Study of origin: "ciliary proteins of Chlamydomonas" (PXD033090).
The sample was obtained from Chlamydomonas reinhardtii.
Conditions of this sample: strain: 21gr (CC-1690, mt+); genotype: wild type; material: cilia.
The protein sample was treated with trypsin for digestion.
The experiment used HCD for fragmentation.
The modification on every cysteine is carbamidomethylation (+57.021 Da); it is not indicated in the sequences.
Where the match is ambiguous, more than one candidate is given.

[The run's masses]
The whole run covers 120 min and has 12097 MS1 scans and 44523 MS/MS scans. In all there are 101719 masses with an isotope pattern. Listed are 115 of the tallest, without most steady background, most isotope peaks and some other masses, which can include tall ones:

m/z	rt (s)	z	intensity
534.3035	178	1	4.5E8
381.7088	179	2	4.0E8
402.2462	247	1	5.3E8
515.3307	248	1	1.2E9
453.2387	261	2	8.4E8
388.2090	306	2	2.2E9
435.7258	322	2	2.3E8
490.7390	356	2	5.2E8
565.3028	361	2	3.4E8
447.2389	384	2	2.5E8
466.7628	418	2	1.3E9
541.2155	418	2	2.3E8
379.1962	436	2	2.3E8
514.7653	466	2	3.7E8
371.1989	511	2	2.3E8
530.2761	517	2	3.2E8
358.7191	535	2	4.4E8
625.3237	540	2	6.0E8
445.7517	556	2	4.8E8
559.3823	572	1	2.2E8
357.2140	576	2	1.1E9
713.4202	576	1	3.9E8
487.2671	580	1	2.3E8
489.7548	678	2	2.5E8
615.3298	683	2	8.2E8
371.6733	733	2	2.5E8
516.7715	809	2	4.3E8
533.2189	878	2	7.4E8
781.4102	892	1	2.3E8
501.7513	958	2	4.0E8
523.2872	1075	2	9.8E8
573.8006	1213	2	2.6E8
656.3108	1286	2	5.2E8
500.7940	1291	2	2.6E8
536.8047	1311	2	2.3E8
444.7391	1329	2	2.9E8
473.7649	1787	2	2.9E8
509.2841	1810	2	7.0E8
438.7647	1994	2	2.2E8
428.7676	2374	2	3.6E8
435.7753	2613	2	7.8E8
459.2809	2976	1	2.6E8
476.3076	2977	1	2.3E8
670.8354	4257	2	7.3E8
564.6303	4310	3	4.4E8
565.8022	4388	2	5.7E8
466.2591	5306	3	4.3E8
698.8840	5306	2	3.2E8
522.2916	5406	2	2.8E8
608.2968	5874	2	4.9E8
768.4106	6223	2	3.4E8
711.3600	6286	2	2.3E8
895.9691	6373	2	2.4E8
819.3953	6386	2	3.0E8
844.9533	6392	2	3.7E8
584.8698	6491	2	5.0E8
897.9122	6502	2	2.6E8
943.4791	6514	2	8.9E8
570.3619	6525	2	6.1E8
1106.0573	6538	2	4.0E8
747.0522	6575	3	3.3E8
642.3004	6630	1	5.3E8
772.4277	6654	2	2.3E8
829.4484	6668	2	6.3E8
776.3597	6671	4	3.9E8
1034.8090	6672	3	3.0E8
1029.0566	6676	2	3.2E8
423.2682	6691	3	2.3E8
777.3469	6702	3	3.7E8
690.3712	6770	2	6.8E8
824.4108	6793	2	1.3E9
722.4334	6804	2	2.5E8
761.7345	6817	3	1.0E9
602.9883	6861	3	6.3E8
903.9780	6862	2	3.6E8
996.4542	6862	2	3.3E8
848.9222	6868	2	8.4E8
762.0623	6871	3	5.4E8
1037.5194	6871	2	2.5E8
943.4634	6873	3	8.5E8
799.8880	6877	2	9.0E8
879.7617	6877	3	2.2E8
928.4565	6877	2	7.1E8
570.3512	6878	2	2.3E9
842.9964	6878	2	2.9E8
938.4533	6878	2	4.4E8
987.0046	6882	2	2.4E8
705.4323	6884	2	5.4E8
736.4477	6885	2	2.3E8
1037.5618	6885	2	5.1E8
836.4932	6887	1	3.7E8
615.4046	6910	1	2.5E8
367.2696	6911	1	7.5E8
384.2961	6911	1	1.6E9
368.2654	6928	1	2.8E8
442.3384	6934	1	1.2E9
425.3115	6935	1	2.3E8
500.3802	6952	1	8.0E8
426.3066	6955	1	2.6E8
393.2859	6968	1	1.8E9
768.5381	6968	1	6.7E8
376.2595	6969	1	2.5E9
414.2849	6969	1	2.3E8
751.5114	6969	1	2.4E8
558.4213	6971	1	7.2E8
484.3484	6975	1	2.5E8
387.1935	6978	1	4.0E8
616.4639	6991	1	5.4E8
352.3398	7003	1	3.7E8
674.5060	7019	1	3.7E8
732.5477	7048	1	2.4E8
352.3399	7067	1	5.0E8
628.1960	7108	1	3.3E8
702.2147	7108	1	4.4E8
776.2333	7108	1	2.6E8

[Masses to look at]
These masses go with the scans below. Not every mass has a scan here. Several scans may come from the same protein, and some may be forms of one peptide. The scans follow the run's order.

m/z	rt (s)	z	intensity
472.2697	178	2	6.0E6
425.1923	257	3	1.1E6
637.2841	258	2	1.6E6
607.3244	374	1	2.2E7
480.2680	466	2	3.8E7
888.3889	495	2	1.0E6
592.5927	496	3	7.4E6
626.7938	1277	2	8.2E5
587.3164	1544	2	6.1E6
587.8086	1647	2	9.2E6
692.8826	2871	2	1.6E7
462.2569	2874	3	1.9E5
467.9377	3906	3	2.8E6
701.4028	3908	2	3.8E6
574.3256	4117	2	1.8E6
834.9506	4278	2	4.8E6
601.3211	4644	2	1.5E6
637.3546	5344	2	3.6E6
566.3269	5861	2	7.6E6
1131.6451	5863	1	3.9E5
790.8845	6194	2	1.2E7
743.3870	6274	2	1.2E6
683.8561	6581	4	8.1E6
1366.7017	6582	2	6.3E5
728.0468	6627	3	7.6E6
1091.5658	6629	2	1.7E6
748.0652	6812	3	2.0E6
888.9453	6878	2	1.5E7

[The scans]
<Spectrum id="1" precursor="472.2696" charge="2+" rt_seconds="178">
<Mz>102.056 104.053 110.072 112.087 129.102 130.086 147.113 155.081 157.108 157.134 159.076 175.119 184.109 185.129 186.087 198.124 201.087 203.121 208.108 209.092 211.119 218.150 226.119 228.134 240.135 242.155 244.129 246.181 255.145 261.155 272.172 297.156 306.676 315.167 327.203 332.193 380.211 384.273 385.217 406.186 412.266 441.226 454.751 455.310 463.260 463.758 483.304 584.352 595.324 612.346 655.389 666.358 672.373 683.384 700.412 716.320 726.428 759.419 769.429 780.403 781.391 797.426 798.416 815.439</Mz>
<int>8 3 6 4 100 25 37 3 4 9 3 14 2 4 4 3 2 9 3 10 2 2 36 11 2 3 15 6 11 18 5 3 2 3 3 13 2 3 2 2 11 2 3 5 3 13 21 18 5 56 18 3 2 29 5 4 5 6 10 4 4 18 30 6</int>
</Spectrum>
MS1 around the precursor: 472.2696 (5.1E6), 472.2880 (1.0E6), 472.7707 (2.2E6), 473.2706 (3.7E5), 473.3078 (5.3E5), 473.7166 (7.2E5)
Candidates:
- RAALAEANK	99%
Annotated peaks: 147.113 -> y1, 261.155 -> y2, 332.193 -> y3, 412.266 -> b4, 483.304 -> b5, 242.155 -> b5^2, 612.346 -> b6, 306.676 -> b6^2, 683.384 -> b7, 797.426 -> b8, 129.102 -> y1-H2O, 130.086 -> y1-NH3, 244.129 -> y2-NH3, 315.167 -> y3-NH3, 385.217 -> y8-H2O^2, 211.119 -> b2-NH3, 198.124 -> b4-NH3^2, 595.324 -> b6-NH3, 666.358 -> b7-NH3, 780.403 -> b8-NH3, 384.273 -> a4, 455.310 -> a5, 584.352 -> a6, 655.389 -> a7, 769.429 -> a8, 463.260 -> p-H2O^2, 463.758 -> p-NH3^2, 157.134 -> int. AL-CO, 185.129 -> int. AL, 186.087 -> int. AN, 201.087 -> int. AE, 327.203 -> int. AALA, 102.056 -> E immonium, 112.087 -> R-NH3 immonium

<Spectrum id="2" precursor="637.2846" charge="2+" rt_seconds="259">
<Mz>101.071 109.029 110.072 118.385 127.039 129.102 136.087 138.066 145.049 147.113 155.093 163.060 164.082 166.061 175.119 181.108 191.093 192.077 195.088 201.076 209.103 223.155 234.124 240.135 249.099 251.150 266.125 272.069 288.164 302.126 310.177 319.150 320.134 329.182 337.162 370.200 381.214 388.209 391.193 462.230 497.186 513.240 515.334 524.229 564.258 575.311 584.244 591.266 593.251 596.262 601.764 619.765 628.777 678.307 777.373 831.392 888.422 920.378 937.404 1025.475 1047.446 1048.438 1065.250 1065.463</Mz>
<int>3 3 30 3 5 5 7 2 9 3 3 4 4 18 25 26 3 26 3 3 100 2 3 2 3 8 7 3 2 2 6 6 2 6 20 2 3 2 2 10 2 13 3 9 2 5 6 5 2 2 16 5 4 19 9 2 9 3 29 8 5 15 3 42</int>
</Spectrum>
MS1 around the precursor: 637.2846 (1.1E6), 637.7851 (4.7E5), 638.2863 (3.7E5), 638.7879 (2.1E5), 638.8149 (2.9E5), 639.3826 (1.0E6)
Candidates:
- AHQCVSEASER	99%
Annotated peaks: 175.119 -> y1, 391.193 -> y3, 462.230 -> y4, 678.307 -> y6, 777.373 -> y7, 937.404 -> y8, 1065.463 -> y9, 601.764 -> y10^2, 209.103 -> b2, 337.162 -> b3, 596.262 -> b5, 920.378 -> y8-NH3, 1047.446 -> y9-H2O, 1048.438 -> y9-NH3, 524.229 -> y9-H2O^2, 593.251 -> y10-NH3^2, 191.093 -> b2-H2O, 319.150 -> b3-H2O, 320.134 -> b3-NH3, 181.108 -> a2, 266.125 -> int. HQ, 101.071 -> Q immonium, 110.072 -> H immonium

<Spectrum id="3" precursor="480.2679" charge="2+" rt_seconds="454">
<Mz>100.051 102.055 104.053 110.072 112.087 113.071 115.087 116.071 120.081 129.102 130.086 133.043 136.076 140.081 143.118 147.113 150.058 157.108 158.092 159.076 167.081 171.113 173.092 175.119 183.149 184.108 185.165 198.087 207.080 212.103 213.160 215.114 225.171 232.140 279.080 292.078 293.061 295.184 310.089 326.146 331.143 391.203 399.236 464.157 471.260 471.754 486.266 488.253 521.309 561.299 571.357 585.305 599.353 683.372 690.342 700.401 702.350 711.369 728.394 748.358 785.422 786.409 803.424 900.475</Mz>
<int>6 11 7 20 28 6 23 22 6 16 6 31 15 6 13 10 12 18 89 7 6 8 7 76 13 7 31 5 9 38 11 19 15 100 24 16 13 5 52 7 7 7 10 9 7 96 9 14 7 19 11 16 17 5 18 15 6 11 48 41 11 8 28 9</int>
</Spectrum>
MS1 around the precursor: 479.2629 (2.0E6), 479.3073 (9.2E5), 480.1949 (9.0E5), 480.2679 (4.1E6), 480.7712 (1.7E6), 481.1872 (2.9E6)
Candidates:
- RLESLEGR	99%
Annotated peaks: 175.119 -> y1, 232.140 -> y2, 561.299 -> y5, 690.342 -> y6, 803.424 -> y7, 399.236 -> b3, 486.266 -> b4, 599.353 -> b5, 728.394 -> b6, 785.422 -> b7, 157.108 -> y1-H2O, 158.092 -> y1-NH3, 215.114 -> y2-NH3, 711.369 -> b6-NH3, 571.357 -> a5, 700.401 -> a6, 471.260 -> p-H2O^2, 471.754 -> p-NH3^2, 102.055 -> E immonium, 112.087 -> R-NH3 immonium

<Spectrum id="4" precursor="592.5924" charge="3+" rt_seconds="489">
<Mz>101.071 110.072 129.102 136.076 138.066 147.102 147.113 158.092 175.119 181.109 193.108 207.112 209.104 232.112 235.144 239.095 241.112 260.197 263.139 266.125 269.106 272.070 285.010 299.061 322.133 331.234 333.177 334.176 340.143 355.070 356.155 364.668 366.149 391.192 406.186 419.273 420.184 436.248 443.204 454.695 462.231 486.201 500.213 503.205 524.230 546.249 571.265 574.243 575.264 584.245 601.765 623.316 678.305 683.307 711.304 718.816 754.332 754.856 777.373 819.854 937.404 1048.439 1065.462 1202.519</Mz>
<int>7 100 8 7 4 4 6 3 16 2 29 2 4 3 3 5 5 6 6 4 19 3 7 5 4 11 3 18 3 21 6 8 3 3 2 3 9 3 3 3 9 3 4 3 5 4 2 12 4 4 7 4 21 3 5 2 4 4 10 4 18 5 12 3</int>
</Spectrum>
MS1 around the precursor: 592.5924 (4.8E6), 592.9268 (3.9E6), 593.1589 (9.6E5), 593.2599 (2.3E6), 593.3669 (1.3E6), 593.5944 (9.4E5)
Compared with scan 2, the neutral mass is about 502.20 Da heavier. Recurring here: that scan's y1, y3, y4, y6, y7, y8, y9 and y10^2. Moved by the same mass: that scan's b2 to 711.304 (b6 here).
Candidates:
- HMAYAHQCVSEASER	99%
Annotated peaks: 175.119 -> y1, 391.192 -> y3, 462.231 -> y4, 678.305 -> y6, 777.373 -> y7, 937.404 -> y8, 1065.462 -> y9, 1202.519 -> y10, 601.765 -> y10^2, 718.816 -> y12^2, 754.332 -> y13^2, 819.854 -> y14^2, 269.106 -> b2, 340.143 -> b3, 503.205 -> b4, 574.243 -> b5, 711.304 -> b6, 356.155 -> b6^2, 420.184 -> b7^2, 158.092 -> y1-NH3, 1048.439 -> y9-NH3, 524.230 -> y9-H2O^2, 322.133 -> b3-H2O, 584.245 -> b10-H2O^2, 241.112 -> a2, 546.249 -> a5, 683.307 -> a6, 181.109 -> int. AH-CO, 209.104 -> int. AH, 266.125 -> int. HQ, 366.149 -> int. MAY, 443.204 -> int. AYAH, 101.071 -> Q immonium, 110.072 -> H immonium, 136.076 -> Y immonium

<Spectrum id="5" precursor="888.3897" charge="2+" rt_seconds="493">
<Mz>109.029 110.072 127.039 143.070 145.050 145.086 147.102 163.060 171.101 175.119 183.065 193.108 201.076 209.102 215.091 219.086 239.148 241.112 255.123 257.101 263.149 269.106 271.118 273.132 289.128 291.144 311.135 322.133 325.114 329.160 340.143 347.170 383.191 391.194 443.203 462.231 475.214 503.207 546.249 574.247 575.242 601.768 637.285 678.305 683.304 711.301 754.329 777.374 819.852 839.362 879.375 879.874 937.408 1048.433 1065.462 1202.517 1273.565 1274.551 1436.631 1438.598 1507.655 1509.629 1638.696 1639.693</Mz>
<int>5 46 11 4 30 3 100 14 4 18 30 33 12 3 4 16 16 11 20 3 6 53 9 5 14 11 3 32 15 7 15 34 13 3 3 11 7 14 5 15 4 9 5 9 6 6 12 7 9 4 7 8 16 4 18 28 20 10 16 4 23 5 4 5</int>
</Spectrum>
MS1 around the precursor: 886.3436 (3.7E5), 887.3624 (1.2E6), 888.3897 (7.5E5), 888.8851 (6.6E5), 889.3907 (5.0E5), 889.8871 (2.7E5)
The same neutral mass as scan 4, in a different charge state and at about the same time. The peaks in common include scan 4's y6, y7, y8, y9, y10, y10^2, y13^2 and y14^2.
Candidates:
- HMAYAHQCVSEASER	90%
Annotated peaks: 175.119 -> y1, 391.194 -> y3, 462.231 -> y4, 678.305 -> y6, 777.374 -> y7, 937.408 -> y8, 1065.462 -> y9, 1202.517 -> y10, 601.768 -> y10^2, 1273.565 -> y11, 637.285 -> y11^2, 1436.631 -> y12, 1507.655 -> y13, 754.329 -> y13^2, 1638.696 -> y14, 819.852 -> y14^2, 269.106 -> b2, 340.143 -> b3, 503.207 -> b4, 574.247 -> b5, 711.301 -> b6, 839.362 -> b7, 1048.433 -> y9-NH3, 322.133 -> b3-H2O, 241.112 -> a2, 475.214 -> a4, 546.249 -> a5, 683.304 -> a6, 879.375 -> p-H2O^2, 879.874 -> p-NH3^2, 209.102 -> int. AH, 443.203 -> int. AYAH, 110.072 -> H immonium, 1639.693 -> y14 M+1

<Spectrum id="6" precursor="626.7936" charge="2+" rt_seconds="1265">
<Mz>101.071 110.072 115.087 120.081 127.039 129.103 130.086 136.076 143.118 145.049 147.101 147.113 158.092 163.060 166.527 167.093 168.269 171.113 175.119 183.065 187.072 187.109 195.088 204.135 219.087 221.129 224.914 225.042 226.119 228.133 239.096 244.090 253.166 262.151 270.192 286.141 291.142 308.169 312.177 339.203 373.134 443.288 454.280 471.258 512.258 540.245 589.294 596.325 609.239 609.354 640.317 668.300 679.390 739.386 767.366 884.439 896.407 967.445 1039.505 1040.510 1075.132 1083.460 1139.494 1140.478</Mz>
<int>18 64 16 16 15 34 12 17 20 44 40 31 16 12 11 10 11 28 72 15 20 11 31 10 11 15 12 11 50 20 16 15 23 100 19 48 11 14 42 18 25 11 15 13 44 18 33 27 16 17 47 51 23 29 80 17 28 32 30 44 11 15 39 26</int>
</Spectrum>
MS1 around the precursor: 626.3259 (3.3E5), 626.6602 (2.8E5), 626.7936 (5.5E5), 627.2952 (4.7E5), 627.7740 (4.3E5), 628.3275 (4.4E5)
Candidates:
- IGDAEVQYDSR	99%
Annotated peaks: 175.119 -> y1, 262.151 -> y2, 540.245 -> y4, 668.300 -> y5, 767.366 -> y6, 896.407 -> y7, 967.445 -> y8, 1139.494 -> y10, 171.113 -> b2, 286.141 -> b3, 158.092 -> y1-NH3, 143.118 -> a2, 244.090 -> int. GDA, 373.134 -> int. GDAE, 101.071 -> Q immonium, 136.076 -> Y immonium
Likely also present: LRPSPGASGTDVVQAEHR, 3+, precursor 626.33. Ions: 270.192 -> b2, 312.177 -> y2, 454.280 -> b4, 512.258 -> y4, 640.317 -> y5, 679.390 -> b7, 739.386 -> y6

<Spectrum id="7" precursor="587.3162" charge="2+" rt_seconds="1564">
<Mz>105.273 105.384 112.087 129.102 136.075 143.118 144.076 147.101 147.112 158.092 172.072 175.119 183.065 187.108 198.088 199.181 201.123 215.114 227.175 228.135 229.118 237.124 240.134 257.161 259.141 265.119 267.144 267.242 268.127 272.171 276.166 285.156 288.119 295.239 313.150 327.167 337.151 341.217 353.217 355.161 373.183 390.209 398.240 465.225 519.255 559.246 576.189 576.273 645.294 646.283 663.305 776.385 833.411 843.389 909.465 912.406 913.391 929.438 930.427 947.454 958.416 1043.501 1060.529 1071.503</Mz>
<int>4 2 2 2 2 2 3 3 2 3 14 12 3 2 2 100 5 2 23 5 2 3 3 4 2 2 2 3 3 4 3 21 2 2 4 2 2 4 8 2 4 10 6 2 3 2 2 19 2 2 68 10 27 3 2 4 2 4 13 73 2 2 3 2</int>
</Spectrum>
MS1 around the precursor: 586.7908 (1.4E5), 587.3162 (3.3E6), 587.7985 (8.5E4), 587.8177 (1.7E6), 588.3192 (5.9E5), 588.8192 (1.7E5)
Candidates:
- LINGLSGENTR	99%
Annotated peaks: 175.119 -> y1, 276.166 -> y2, 390.209 -> y3, 519.255 -> y4, 576.273 -> y5, 663.305 -> y6, 776.385 -> y7, 833.411 -> y8, 947.454 -> y9, 1060.529 -> y10, 227.175 -> b2, 341.217 -> b3, 398.240 -> b4, 158.092 -> y1-NH3, 259.141 -> y2-NH3, 373.183 -> y3-NH3, 559.246 -> y5-NH3, 645.294 -> y6-H2O, 646.283 -> y6-NH3, 929.438 -> y9-H2O, 930.427 -> y9-NH3, 465.225 -> y9-H2O^2, 1043.501 -> y10-NH3, 199.181 -> a2, 144.076 -> int. NG-CO, 172.072 -> int. NG, 201.123 -> int. LS, 228.135 -> int. IN, 285.156 -> int. ING, 112.087 -> R-NH3 immonium

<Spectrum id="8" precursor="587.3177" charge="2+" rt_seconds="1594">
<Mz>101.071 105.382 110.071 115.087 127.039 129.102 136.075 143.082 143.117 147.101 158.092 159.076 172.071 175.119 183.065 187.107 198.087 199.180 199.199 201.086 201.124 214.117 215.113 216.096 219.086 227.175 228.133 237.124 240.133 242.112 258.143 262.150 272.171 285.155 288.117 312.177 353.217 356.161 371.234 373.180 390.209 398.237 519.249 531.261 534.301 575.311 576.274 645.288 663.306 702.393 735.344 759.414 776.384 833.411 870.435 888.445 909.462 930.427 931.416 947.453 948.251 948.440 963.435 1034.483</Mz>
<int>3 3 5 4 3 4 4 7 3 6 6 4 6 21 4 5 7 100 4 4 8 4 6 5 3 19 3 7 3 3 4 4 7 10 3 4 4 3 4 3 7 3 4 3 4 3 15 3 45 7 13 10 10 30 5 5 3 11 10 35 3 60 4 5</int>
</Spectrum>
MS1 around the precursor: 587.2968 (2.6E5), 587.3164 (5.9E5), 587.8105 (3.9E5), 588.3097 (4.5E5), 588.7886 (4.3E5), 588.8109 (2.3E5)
The same precursor as scan 7. Shared peaks include scan 7's y1, y3, y4, y5, y6, y7, y8 and y9.
Candidates:
- LINGLSGENTR	99%
Annotated peaks: 175.119 -> y1, 390.209 -> y3, 519.249 -> y4, 576.274 -> y5, 663.306 -> y6, 776.384 -> y7, 833.411 -> y8, 947.453 -> y9, 227.175 -> b2, 398.237 -> b4, 158.092 -> y1-NH3, 373.180 -> y3-NH3, 930.427 -> y9-NH3, 199.180 -> a2, 172.071 -> int. NG, 198.087 -> int. NT-H2O, 201.124 -> int. LS, 216.096 -> int. NT, 228.133 -> int. IN, 240.133 -> int. GLS-H2O, 258.143 -> int. GLS, 285.155 -> int. ING

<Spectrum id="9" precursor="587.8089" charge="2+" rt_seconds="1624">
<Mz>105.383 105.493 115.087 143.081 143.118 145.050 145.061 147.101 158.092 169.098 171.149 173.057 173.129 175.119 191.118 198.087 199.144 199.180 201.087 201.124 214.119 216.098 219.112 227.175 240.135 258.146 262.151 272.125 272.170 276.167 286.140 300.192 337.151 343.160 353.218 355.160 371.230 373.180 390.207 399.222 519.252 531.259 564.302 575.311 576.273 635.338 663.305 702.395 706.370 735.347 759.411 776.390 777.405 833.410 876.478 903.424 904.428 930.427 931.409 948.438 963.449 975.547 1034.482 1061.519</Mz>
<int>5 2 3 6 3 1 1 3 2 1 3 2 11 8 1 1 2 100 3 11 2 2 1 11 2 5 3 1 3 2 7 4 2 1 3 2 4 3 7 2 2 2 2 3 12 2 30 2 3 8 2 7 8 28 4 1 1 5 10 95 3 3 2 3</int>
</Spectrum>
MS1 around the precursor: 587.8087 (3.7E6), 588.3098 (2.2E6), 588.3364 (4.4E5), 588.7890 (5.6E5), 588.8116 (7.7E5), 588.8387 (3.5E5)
Against scan 8, the neutral mass is about 0.98 Da heavier. The peaks in common include that scan's b2, y1, y3, y4, y5, y6, y7 and y8. Shifted by that mass: scan 8's b4 to 399.222, y9 to 948.438.
Candidates:
- LIN(deam)GLSGENTR	99%
Annotated peaks: 175.119 -> y1, 276.167 -> y2, 390.207 -> y3, 519.252 -> y4, 576.273 -> y5, 663.305 -> y6, 776.390 -> y7, 833.410 -> y8, 948.438 -> y9, 1061.519 -> y10, 531.259 -> y10^2, 227.175 -> b2, 399.222 -> b4, 158.092 -> y1-NH3, 373.180 -> y3-NH3, 930.427 -> y9-H2O, 931.409 -> y9-NH3, 199.180 -> a2, 371.230 -> a4, 145.061 -> int. SG, 173.057 -> int. N(deam)G, 173.129 -> int. LS-CO, 198.087 -> int. NT-H2O, 201.124 -> int. LS, 216.098 -> int. NT, 240.135 -> int. GLS-H2O, 258.146 -> int. GLS, 286.140 -> int. IN(deam)G

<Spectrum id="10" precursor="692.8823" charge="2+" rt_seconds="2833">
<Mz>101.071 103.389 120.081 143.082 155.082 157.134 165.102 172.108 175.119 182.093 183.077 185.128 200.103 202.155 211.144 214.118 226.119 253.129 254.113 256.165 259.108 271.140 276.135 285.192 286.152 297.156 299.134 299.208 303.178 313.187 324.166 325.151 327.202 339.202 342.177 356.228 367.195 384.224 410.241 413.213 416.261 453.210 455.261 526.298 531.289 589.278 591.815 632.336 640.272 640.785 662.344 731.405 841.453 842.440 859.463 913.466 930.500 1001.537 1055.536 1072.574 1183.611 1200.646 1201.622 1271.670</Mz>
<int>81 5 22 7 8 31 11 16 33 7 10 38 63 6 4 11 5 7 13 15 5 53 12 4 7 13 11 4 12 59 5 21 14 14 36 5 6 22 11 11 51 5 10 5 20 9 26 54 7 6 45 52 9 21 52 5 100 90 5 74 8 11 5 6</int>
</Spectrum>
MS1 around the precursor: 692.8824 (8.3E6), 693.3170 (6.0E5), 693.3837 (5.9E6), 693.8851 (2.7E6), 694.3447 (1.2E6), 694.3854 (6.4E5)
Candidates:
- IAQAAAQVTDLQR	99%
Annotated peaks: 175.119 -> y1, 303.178 -> y2, 416.261 -> y3, 531.289 -> y4, 632.336 -> y5, 731.405 -> y6, 859.463 -> y7, 930.500 -> y8, 1001.537 -> y9, 1072.574 -> y10, 1271.670 -> y12, 185.128 -> b2, 313.187 -> b3, 384.224 -> b4, 455.261 -> b5, 526.298 -> b6, 286.152 -> y2-NH3, 841.453 -> y7-H2O, 842.440 -> y7-NH3, 913.466 -> y8-NH3, 1183.611 -> y11-NH3, 591.815 -> y11-H2O^2, 367.195 -> b4-NH3, 157.134 -> a2, 285.192 -> a3, 356.228 -> a4, 143.082 -> int. AA, 172.108 -> int. AQ-CO, 200.103 -> int. AQ, 214.118 -> int. AAA, 271.140 -> int. AQA, 342.177 -> int. AQAA, 101.071 -> Q immonium

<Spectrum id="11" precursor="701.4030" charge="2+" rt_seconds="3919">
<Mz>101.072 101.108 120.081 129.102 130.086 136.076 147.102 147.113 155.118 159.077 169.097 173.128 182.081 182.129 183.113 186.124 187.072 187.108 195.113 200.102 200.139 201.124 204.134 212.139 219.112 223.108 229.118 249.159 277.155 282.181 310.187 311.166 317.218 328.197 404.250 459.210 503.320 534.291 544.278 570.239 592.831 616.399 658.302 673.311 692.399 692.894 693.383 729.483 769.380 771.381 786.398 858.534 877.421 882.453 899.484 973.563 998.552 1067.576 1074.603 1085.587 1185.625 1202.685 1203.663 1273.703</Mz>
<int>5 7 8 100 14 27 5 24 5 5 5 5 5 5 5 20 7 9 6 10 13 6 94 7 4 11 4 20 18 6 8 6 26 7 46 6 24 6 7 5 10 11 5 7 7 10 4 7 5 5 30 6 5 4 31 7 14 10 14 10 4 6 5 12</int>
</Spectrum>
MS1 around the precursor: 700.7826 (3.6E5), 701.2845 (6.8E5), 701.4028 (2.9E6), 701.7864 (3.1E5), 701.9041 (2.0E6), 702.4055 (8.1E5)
Candidates:
- KAQTDELIVSIGK	99%
Annotated peaks: 147.113 -> y1, 204.134 -> y2, 317.218 -> y3, 404.250 -> y4, 503.320 -> y5, 616.399 -> y6, 729.483 -> y7, 858.534 -> y8, 973.563 -> y9, 1074.603 -> y10, 1273.703 -> y12, 200.139 -> b2, 328.197 -> b3, 544.278 -> b5, 673.311 -> b6, 786.398 -> b7, 899.484 -> b8, 998.552 -> b9, 1085.587 -> b10, 129.102 -> y1-H2O, 130.086 -> y1-NH3, 186.124 -> y2-H2O, 187.108 -> y2-NH3, 1185.625 -> y11-NH3, 592.831 -> y11-H2O^2, 182.129 -> b2-H2O, 183.113 -> b2-NH3, 310.187 -> b3-H2O, 311.166 -> b3-NH3, 769.380 -> b7-NH3, 882.453 -> b8-NH3, 1067.576 -> b10-H2O, 534.291 -> b10-H2O^2, 101.108 -> a1, 692.399 -> p-H2O^2, 692.894 -> p-NH3^2, 173.128 -> int. SI-CO, 200.102 -> int. AQ, 201.124 -> int. SI, 459.210 -> int. TDEL, 101.072 -> Q immonium

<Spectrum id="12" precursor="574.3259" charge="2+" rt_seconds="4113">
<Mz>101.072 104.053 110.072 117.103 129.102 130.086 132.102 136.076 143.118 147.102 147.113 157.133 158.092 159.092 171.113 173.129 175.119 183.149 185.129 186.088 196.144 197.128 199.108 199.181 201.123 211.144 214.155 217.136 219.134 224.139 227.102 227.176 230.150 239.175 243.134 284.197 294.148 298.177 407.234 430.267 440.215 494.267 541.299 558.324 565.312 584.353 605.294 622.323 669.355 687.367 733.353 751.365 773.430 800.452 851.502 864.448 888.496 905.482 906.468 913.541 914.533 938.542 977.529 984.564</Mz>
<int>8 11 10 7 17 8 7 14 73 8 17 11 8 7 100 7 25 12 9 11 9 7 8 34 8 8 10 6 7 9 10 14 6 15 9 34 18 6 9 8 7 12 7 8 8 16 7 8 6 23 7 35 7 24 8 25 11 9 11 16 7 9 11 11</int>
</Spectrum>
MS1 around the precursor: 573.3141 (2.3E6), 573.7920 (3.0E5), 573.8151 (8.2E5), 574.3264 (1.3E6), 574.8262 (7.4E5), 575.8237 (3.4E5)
Candidates:
- VALLEQSLM(ox)K	99%
Annotated peaks: 147.113 -> y1, 294.148 -> y2, 407.234 -> y3, 494.267 -> y4, 622.323 -> y5, 751.365 -> y6, 864.448 -> y7, 977.529 -> y8, 171.113 -> b2, 284.197 -> b3, 129.102 -> y1-H2O, 130.086 -> y1-NH3, 230.150 -> y2-CH4SO, 430.267 -> y4-CH4SO, 558.324 -> y5-CH4SO, 605.294 -> y5-NH3, 687.367 -> y6-CH4SO, 733.353 -> y6-H2O, 800.452 -> y7-CH4SO, 913.541 -> y8-CH4SO, 143.118 -> a2, 565.312 -> p-H2O^2, 157.133 -> int. AL-CO, 173.129 -> int. SL-CO, 185.129 -> int. AL, 199.181 -> int. LL-CO, 201.123 -> int. SL, 227.176 -> int. LL, 243.134 -> int. LE, 101.072 -> Q immonium, 104.053 -> M immonium

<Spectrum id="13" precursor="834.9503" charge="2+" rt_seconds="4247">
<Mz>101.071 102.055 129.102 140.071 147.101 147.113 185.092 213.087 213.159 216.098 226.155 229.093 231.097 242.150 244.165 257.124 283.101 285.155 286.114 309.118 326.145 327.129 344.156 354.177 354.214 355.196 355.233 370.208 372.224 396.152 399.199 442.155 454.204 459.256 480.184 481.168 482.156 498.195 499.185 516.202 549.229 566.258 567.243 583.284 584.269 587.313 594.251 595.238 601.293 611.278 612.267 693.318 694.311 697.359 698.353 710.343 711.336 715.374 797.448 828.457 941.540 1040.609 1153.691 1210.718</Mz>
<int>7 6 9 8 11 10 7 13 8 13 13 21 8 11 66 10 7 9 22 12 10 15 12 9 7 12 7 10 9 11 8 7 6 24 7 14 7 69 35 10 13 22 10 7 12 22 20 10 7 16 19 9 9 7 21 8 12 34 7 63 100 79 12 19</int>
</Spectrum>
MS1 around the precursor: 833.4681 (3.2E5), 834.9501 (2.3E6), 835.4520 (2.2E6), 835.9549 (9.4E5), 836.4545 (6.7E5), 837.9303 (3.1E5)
Candidates:
- ETNNGLVIIQQSQPK	99%
Annotated peaks: 147.113 -> y1, 244.165 -> y2, 372.224 -> y3, 459.256 -> y4, 587.313 -> y5, 715.374 -> y6, 828.457 -> y7, 941.540 -> y8, 1040.609 -> y9, 1153.691 -> y10, 1210.718 -> y11, 231.097 -> b2, 516.202 -> b5, 129.102 -> y1-H2O, 226.155 -> y2-H2O, 354.214 -> y3-H2O, 355.196 -> y3-NH3, 697.359 -> y6-H2O, 698.353 -> y6-NH3, 213.087 -> b2-H2O, 327.129 -> b3-H2O, 442.155 -> b4-NH3, 498.195 -> b5-H2O, 611.278 -> b6-H2O, 612.267 -> b6-NH3, 710.343 -> b7-H2O, 711.336 -> b7-NH3, 102.055 -> a1, 213.159 -> int. LV, 216.098 -> int. TN, 229.093 -> int. NN, 242.150 -> int. IQ, 257.124 -> int. QQ, 285.155 -> int. NGL, 286.114 -> int. NNG, 326.145 -> int. QQS-H2O, 344.156 -> int. QQS, 355.233 -> int. IIQ, 370.208 -> int. IQQ, 399.199 -> int. NNGL, 101.071 -> Q immonium

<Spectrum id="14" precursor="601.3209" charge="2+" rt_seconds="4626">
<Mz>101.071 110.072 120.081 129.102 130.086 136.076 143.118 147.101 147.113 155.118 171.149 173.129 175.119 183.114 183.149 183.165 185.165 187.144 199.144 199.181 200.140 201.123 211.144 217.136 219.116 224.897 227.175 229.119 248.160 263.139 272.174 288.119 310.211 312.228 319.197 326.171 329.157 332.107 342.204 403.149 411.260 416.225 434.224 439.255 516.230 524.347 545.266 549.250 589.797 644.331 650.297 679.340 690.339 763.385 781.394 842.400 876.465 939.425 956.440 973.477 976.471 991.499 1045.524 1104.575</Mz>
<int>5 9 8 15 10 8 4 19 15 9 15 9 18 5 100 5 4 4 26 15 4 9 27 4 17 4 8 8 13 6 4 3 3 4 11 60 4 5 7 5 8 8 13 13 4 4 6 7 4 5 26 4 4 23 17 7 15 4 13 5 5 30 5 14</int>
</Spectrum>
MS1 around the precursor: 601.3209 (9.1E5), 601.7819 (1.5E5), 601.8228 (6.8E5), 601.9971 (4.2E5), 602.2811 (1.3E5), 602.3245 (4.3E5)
Candidates:
- PLDLLTDDATK	99%
Annotated peaks: 147.113 -> y1, 248.160 -> y2, 319.197 -> y3, 434.224 -> y4, 549.250 -> y5, 650.297 -> y6, 763.385 -> y7, 876.465 -> y8, 991.499 -> y9, 1104.575 -> y10, 211.144 -> b2, 326.171 -> b3, 439.255 -> b4, 129.102 -> y1-H2O, 130.086 -> y1-NH3, 973.477 -> y9-H2O, 183.149 -> a2, 411.260 -> a4, 199.181 -> int. LL-CO, 201.123 -> int. LD-CO, 227.175 -> int. LL, 229.119 -> int. LD, 288.119 -> int. DAT, 332.107 -> int. TDD, 342.204 -> int. LDL, 403.149 -> int. TDDA

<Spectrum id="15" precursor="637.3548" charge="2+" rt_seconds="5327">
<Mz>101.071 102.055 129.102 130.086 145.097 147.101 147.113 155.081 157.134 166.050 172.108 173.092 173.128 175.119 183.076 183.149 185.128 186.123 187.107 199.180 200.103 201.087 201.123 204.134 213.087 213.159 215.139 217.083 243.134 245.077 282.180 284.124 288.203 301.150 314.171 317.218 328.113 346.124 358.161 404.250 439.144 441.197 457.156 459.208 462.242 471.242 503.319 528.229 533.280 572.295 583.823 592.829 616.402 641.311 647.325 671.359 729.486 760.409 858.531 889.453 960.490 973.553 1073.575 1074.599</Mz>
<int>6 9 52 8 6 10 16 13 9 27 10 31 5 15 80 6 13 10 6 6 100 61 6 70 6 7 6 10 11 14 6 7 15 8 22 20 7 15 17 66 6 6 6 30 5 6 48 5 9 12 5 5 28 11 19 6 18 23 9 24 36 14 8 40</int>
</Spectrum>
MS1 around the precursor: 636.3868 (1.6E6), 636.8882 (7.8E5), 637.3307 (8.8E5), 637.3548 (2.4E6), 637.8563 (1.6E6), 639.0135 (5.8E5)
Compared with scan 11, this peptide measures about 128.10 Da lighter. Recurring here: scan 11's y3, y4, y5, y6, y7, y8, y9 and y10. Shifted by that mass: scan 11's b3 to 200.103 (b2 here).
Candidates:
- AQTDELIVSIGK	99%
Annotated peaks: 147.113 -> y1, 204.134 -> y2, 317.218 -> y3, 404.250 -> y4, 503.319 -> y5, 616.402 -> y6, 729.486 -> y7, 858.531 -> y8, 973.553 -> y9, 1074.599 -> y10, 200.103 -> b2, 301.150 -> b3, 129.102 -> y1-H2O, 130.086 -> y1-NH3, 186.123 -> y2-H2O, 187.107 -> y2-NH3, 592.829 -> y11-H2O^2, 183.076 -> b2-NH3, 284.124 -> b3-NH3, 172.108 -> a2, 173.128 -> int. SI-CO, 201.123 -> int. SI, 213.159 -> int. IV, 215.139 -> int. EL-CO, 217.083 -> int. TD, 243.134 -> int. EL, 245.077 -> int. DE, 328.113 -> int. TDE-H2O, 346.124 -> int. TDE, 358.161 -> int. DEL, 459.208 -> int. TDEL, 471.242 -> int. DELI, 101.071 -> Q immonium, 102.055 -> E immonium

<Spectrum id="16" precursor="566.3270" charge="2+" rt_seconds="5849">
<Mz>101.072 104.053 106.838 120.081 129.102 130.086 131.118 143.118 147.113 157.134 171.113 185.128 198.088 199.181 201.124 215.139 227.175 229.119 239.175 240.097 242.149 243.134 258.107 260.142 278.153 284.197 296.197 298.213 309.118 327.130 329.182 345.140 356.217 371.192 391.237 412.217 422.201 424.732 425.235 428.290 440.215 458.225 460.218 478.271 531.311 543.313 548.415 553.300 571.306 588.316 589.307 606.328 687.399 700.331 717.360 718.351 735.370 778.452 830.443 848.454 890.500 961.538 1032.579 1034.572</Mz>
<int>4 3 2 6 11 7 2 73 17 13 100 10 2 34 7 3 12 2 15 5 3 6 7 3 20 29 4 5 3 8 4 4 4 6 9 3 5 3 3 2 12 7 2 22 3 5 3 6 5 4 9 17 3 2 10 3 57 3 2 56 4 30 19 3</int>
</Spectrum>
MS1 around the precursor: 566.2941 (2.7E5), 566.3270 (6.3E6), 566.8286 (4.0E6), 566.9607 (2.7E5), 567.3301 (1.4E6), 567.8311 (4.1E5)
Compared with scan 12, the neutral mass is about 16.00 Da lighter. Recurring here: scan 12's b2, b3 and y1. Shifted by that mass: that scan's y2 to 278.153, y3 to 391.237, y4 to 478.271, y5 to 606.328, y6 to 735.370.
Candidates:
- VALLEQSLMK	99%
Annotated peaks: 147.113 -> y1, 278.153 -> y2, 391.237 -> y3, 478.271 -> y4, 606.328 -> y5, 735.370 -> y6, 848.454 -> y7, 424.732 -> y7^2, 961.538 -> y8, 1032.579 -> y9, 171.113 -> b2, 284.197 -> b3, 129.102 -> y1-H2O, 130.086 -> y1-NH3, 260.142 -> y2-H2O, 588.316 -> y5-H2O, 589.307 -> y5-NH3, 717.360 -> y6-H2O, 718.351 -> y6-NH3, 830.443 -> y7-H2O, 143.118 -> a2, 157.134 -> int. AL-CO, 185.128 -> int. AL, 199.181 -> int. LL-CO, 201.124 -> int. SL, 215.139 -> int. LE-CO, 227.175 -> int. LL, 240.097 -> int. EQ-H2O, 243.134 -> int. LE, 258.107 -> int. EQ, 298.213 -> int. ALL, 327.130 -> int. EQS-H2O, 329.182 -> int. QSL, 345.140 -> int. EQS, 356.217 -> int. LLE, 371.192 -> int. LEQ, 458.225 -> int. LEQS, 101.072 -> Q immonium, 104.053 -> M immonium

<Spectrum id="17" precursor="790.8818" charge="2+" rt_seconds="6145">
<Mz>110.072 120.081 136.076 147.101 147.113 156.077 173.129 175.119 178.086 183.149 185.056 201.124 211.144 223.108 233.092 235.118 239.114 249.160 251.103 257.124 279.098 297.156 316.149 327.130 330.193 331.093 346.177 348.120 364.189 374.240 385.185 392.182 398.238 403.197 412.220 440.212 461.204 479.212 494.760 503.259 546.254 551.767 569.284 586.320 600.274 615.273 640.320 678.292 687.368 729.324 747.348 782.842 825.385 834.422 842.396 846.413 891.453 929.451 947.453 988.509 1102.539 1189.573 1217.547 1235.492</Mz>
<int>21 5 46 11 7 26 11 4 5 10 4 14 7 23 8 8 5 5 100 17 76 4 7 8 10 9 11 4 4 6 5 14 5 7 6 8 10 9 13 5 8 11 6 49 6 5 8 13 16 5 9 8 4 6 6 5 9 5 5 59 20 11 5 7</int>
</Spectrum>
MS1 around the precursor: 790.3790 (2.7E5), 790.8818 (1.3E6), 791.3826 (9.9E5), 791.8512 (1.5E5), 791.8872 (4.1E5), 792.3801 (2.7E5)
Candidates:
- DYISNPGFTPDNIK	99%
Annotated peaks: 147.113 -> y1, 374.240 -> y3, 586.320 -> y5, 687.368 -> y6, 891.453 -> y8, 988.509 -> y9, 494.760 -> y9^2, 1189.573 -> y11, 279.098 -> b2, 392.182 -> b3, 479.212 -> b4, 461.204 -> b4-H2O, 729.324 -> b7-H2O, 251.103 -> a2, 364.189 -> a3, 173.129 -> int. IS-CO, 201.124 -> int. IS, 327.130 -> int. PDN, 346.177 -> int. FTP, 403.197 -> int. PGFT, 412.220 -> int. ISNP, 440.212 -> int. PDNI, 615.273 -> int. PGFTPD, 120.081 -> F immonium, 136.076 -> Y immonium

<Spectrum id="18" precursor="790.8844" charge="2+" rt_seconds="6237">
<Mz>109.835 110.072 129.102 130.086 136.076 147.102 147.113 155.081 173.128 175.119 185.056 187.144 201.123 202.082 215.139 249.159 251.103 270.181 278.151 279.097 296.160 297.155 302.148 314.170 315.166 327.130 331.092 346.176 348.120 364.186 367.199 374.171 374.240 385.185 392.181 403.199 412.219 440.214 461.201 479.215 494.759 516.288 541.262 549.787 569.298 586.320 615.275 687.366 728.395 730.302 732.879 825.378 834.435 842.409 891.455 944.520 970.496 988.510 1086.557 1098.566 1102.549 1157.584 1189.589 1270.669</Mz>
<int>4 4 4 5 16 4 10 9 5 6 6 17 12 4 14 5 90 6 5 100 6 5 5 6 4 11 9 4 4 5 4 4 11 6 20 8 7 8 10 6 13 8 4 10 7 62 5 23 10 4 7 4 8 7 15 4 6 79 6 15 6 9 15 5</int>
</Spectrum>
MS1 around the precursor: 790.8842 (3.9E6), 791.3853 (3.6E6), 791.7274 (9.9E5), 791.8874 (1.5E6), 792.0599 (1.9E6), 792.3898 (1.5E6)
Same precursor as scan 17, but 2 min later. Recurring here: scan 17's y1, y3, y5, y6, y8, y9, y9^2 and y11.
Candidates:
- DYISNPGFTPDNIK	99%
Annotated peaks: 147.113 -> y1, 374.240 -> y3, 586.320 -> y5, 687.366 -> y6, 834.435 -> y7, 891.455 -> y8, 988.510 -> y9, 494.759 -> y9^2, 1102.549 -> y10, 1189.589 -> y11, 279.097 -> b2, 392.181 -> b3, 479.215 -> b4, 129.102 -> y1-H2O, 130.086 -> y1-NH3, 569.298 -> y5-NH3, 970.496 -> y9-H2O, 374.171 -> b3-H2O, 461.201 -> b4-H2O, 730.302 -> b7-NH3, 251.103 -> a2, 364.186 -> a3, 155.081 -> int. PG, 173.128 -> int. IS-CO, 201.123 -> int. IS, 202.082 -> int. SN, 297.155 -> int. ISN-H2O, 302.148 -> int. PGF, 315.166 -> int. ISN, 327.130 -> int. PDN, 346.176 -> int. FTP, 403.199 -> int. PGFT, 412.219 -> int. ISNP, 440.214 -> int. PDNI, 615.275 -> int. PGFTPD, 136.076 -> Y immonium

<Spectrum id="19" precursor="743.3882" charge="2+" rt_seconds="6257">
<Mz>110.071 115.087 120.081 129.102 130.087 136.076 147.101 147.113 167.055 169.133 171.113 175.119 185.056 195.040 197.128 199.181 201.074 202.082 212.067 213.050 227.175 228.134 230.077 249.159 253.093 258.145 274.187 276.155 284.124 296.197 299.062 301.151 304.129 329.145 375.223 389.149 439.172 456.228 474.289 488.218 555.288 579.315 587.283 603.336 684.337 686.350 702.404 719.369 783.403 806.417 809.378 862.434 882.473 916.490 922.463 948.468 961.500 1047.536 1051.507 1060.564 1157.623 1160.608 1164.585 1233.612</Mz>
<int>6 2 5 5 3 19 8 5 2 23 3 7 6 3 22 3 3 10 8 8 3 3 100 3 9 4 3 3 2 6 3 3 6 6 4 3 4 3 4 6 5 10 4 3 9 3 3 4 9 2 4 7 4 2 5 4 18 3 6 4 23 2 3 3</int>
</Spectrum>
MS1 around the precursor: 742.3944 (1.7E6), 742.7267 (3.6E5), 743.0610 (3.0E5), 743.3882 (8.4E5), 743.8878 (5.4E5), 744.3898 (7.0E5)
Candidates:
- DNVPVVCVEVVEK	99%
Annotated peaks: 147.113 -> y1, 276.155 -> y2, 375.223 -> y3, 474.289 -> y4, 603.336 -> y5, 702.404 -> y6, 862.434 -> y7, 961.500 -> y8, 1060.564 -> y9, 1157.623 -> y10, 579.315 -> y10^2, 230.077 -> b2, 329.145 -> b3, 129.102 -> y1-H2O, 130.087 -> y1-NH3, 258.145 -> y2-H2O, 212.067 -> b2-H2O, 213.050 -> b2-NH3, 202.082 -> a2, 301.151 -> a3, 169.133 -> int. VP-CO, 197.128 -> int. VP, 296.197 -> int. VPV, 389.149 -> int. CVE, 456.228 -> int. PVVC, 488.218 -> int. VCVE, 684.337 -> int. PVVCVE

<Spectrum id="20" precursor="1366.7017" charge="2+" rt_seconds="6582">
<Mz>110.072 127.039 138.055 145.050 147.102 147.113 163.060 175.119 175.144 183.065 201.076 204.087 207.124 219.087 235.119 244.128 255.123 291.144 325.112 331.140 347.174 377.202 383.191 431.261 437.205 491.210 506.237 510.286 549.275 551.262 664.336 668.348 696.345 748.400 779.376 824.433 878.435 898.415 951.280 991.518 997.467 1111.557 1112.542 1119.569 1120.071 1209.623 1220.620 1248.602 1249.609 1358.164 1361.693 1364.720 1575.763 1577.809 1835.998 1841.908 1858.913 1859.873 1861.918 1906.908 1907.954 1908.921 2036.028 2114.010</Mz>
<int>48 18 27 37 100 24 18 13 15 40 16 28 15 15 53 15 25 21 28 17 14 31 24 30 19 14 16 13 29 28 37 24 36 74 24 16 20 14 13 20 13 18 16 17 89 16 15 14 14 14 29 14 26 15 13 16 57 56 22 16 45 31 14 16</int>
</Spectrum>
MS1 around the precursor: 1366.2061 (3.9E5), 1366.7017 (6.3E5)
Candidates:
- LSNPHFKPEVAAQTTLVN(deam)FCVTEK via the M+1 peak	40%
- anything else	60%
Annotated peaks: 147.113 -> y1, 377.202 -> y3, 997.467 -> y8, 1907.954 -> y17, 2036.028 -> y18, 549.275 -> b5, 696.345 -> b6, 824.433 -> b7, 1220.620 -> b11, 1119.569 -> b20-H2O^2, 668.348 -> a6, 110.072 -> H immonium, 1120.071 -> b20-H2O^2 M+1

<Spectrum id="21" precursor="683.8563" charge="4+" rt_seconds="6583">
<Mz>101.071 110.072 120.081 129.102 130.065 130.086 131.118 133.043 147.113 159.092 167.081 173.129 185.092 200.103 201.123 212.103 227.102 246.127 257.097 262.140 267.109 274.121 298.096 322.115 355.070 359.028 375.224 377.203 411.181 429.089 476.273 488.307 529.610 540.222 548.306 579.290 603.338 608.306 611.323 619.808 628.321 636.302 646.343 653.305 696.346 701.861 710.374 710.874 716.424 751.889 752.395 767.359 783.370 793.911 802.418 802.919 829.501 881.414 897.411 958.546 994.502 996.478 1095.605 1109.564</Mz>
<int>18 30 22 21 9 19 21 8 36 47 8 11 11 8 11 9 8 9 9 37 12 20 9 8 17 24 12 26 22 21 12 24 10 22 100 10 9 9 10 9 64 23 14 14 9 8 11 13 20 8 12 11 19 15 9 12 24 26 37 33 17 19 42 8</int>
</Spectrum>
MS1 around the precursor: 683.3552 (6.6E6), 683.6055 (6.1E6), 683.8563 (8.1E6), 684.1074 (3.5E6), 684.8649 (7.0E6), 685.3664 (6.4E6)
Candidates:
- LSNPHFKPEVAAQTTLVNFCVTEK via the M+2 peak	99%
Annotated peaks: 147.113 -> y1, 377.203 -> y3, 476.273 -> y4, 636.302 -> y5, 783.370 -> y6, 897.411 -> y7, 996.478 -> y8, 1109.564 -> y9, 201.123 -> b2, 696.346 -> b6, 646.343 -> b12^2, 710.374 -> b13^2, 129.102 -> y1-H2O, 130.086 -> y1-NH3, 701.861 -> b13-NH3^2, 751.889 -> b14-H2O^2, 802.418 -> b15-H2O^2, 173.129 -> a2, 101.071 -> Q immonium, 110.072 -> H immonium, 120.081 -> F immonium, 133.043 -> C(cam) immonium, 710.874 -> b13^2 M+1, 752.395 -> b14-H2O^2 M+1, 802.919 -> b15-H2O^2 M+1

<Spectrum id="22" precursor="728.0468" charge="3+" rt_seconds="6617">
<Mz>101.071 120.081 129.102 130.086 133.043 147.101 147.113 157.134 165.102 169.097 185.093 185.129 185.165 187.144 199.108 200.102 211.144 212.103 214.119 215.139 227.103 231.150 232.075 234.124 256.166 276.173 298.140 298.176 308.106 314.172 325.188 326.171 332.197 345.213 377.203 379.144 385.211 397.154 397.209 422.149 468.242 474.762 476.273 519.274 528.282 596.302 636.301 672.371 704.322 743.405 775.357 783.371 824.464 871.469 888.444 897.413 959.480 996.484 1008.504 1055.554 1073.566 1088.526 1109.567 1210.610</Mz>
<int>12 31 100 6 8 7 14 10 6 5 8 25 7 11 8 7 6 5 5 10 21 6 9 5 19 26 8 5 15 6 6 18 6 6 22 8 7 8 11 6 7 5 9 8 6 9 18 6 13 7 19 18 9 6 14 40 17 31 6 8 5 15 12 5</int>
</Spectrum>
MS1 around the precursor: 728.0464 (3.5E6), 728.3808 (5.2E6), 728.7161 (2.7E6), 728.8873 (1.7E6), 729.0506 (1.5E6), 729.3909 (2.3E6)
Candidates:
- FKPEVAAQTTLVNFCVTEK	99%
Annotated peaks: 147.113 -> y1, 377.203 -> y3, 476.273 -> y4, 636.301 -> y5, 783.371 -> y6, 897.413 -> y7, 996.484 -> y8, 1109.567 -> y9, 1210.610 -> y10, 276.173 -> b2, 672.371 -> b6, 743.405 -> b7, 871.469 -> b8, 1073.566 -> b10, 129.102 -> y1-H2O, 130.086 -> y1-NH3, 1055.554 -> b10-H2O, 528.282 -> b10-H2O^2, 326.171 -> int. PEV, 397.209 -> int. PEVA, 422.149 -> int. NFC, 596.302 -> int. PEVAAQ, 101.071 -> Q immonium, 120.081 -> F immonium, 133.043 -> C(cam) immonium

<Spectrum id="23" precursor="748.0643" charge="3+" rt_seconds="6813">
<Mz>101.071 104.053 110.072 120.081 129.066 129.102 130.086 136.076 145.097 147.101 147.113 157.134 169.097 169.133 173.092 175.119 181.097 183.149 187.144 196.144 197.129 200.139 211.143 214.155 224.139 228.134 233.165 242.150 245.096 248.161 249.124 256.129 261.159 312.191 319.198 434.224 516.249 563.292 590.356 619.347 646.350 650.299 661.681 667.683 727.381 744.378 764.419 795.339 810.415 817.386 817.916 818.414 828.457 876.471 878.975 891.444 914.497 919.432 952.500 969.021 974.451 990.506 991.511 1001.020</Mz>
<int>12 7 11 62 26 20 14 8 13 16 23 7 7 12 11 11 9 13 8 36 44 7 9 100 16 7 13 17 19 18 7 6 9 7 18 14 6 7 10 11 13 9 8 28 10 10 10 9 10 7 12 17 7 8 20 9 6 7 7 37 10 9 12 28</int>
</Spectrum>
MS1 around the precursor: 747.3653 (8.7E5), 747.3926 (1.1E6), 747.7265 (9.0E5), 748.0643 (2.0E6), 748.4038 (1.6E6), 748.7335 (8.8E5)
Against scan 14, the neutral mass is about 1040.54 Da heavier. Recurring here: scan 14's y1, y2, y3, y4, y6 and y8.
Candidates:
- QIPM(ox)TQGIRPLDLLTDDATK	99%
Annotated peaks: 147.113 -> y1, 248.161 -> y2, 319.198 -> y3, 434.224 -> y4, 650.299 -> y6, 876.471 -> y8, 764.419 -> y14^2, 828.457 -> y15^2, 878.975 -> y16^2, 952.500 -> y17^2, 1001.020 -> y18^2, 667.683 -> y18^3, 242.150 -> b2, 129.102 -> y1-H2O, 130.086 -> y1-NH3, 969.021 -> y18-CH4SO^2, 224.139 -> b2-H2O, 101.071 -> a1, 214.155 -> a2, 104.053 -> M immonium

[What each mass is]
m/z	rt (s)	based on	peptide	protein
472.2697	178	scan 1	RAALAEANK	ODA4
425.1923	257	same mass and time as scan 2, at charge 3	AHQCVSEASER	ODA4
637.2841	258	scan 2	AHQCVSEASER	ODA4
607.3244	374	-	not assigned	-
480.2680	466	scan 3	RLESLEGR	ODA4
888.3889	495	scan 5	HMAYAHQCVSEASER	ODA4
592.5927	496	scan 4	HMAYAHQCVSEASER	ODA4
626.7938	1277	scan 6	IGDAEVQYDSR	ODA4
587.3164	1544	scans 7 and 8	LINGLSGENTR	ODA4
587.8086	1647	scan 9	LIN(deam)GLSGENTR	ODA4
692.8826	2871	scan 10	IAQAAAQVTDLQR	ODA4
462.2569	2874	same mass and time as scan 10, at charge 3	IAQAAAQVTDLQR	ODA4
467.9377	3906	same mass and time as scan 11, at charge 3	KAQTDELIVSIGK	ODA4
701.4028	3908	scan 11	KAQTDELIVSIGK	ODA4
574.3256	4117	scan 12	VALLEQSLM(ox)K	ODA4
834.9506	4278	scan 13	ETNNGLVIIQQSQPK	ODA4
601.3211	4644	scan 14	PLDLLTDDATK	ODA4
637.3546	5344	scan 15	AQTDELIVSIGK	ODA4
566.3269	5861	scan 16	VALLEQSLMK	ODA4
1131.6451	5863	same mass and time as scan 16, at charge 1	VALLEQSLMK	ODA4
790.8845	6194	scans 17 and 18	DYISNPGFTPDNIK	ODA4
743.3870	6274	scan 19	DNVPVVCVEVVEK	ODA4
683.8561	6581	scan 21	LSNPHFKPEVAAQTTLVNFCVTEK via the M+2 peak	ODA4
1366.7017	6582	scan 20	LSNPHFKPEVAAQTTLVN(deam)FCVTEK via the M+1 peak (only a guess)	ODA4, if the peptide is right
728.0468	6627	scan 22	FKPEVAAQTTLVNFCVTEK	ODA4
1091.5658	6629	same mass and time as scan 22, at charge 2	FKPEVAAQTTLVNFCVTEK	ODA4
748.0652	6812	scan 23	QIPM(ox)TQGIRPLDLLTDDATK	ODA4
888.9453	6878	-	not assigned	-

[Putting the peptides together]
- Scans 1, 2, 3, 4, 5, 6, 7, 8, 9, 10, 11, 12, 13, 14, 15, 16, 17, 18, 19, 21, 22 and 23: 17 peptides of Dynein beta chain, flagellar outer arm (ODA4, Q39565). These scans cover residues 3068-3082, 3130-3142, 3155-3167, 3284-3310, 3340-3348, 3371-3380, 3405-3415, 3422-3429, 3468-3487, 3532-3546, 3593-3603 and 3612-3635 of its 4568 residues. Scan 20 may belong here too.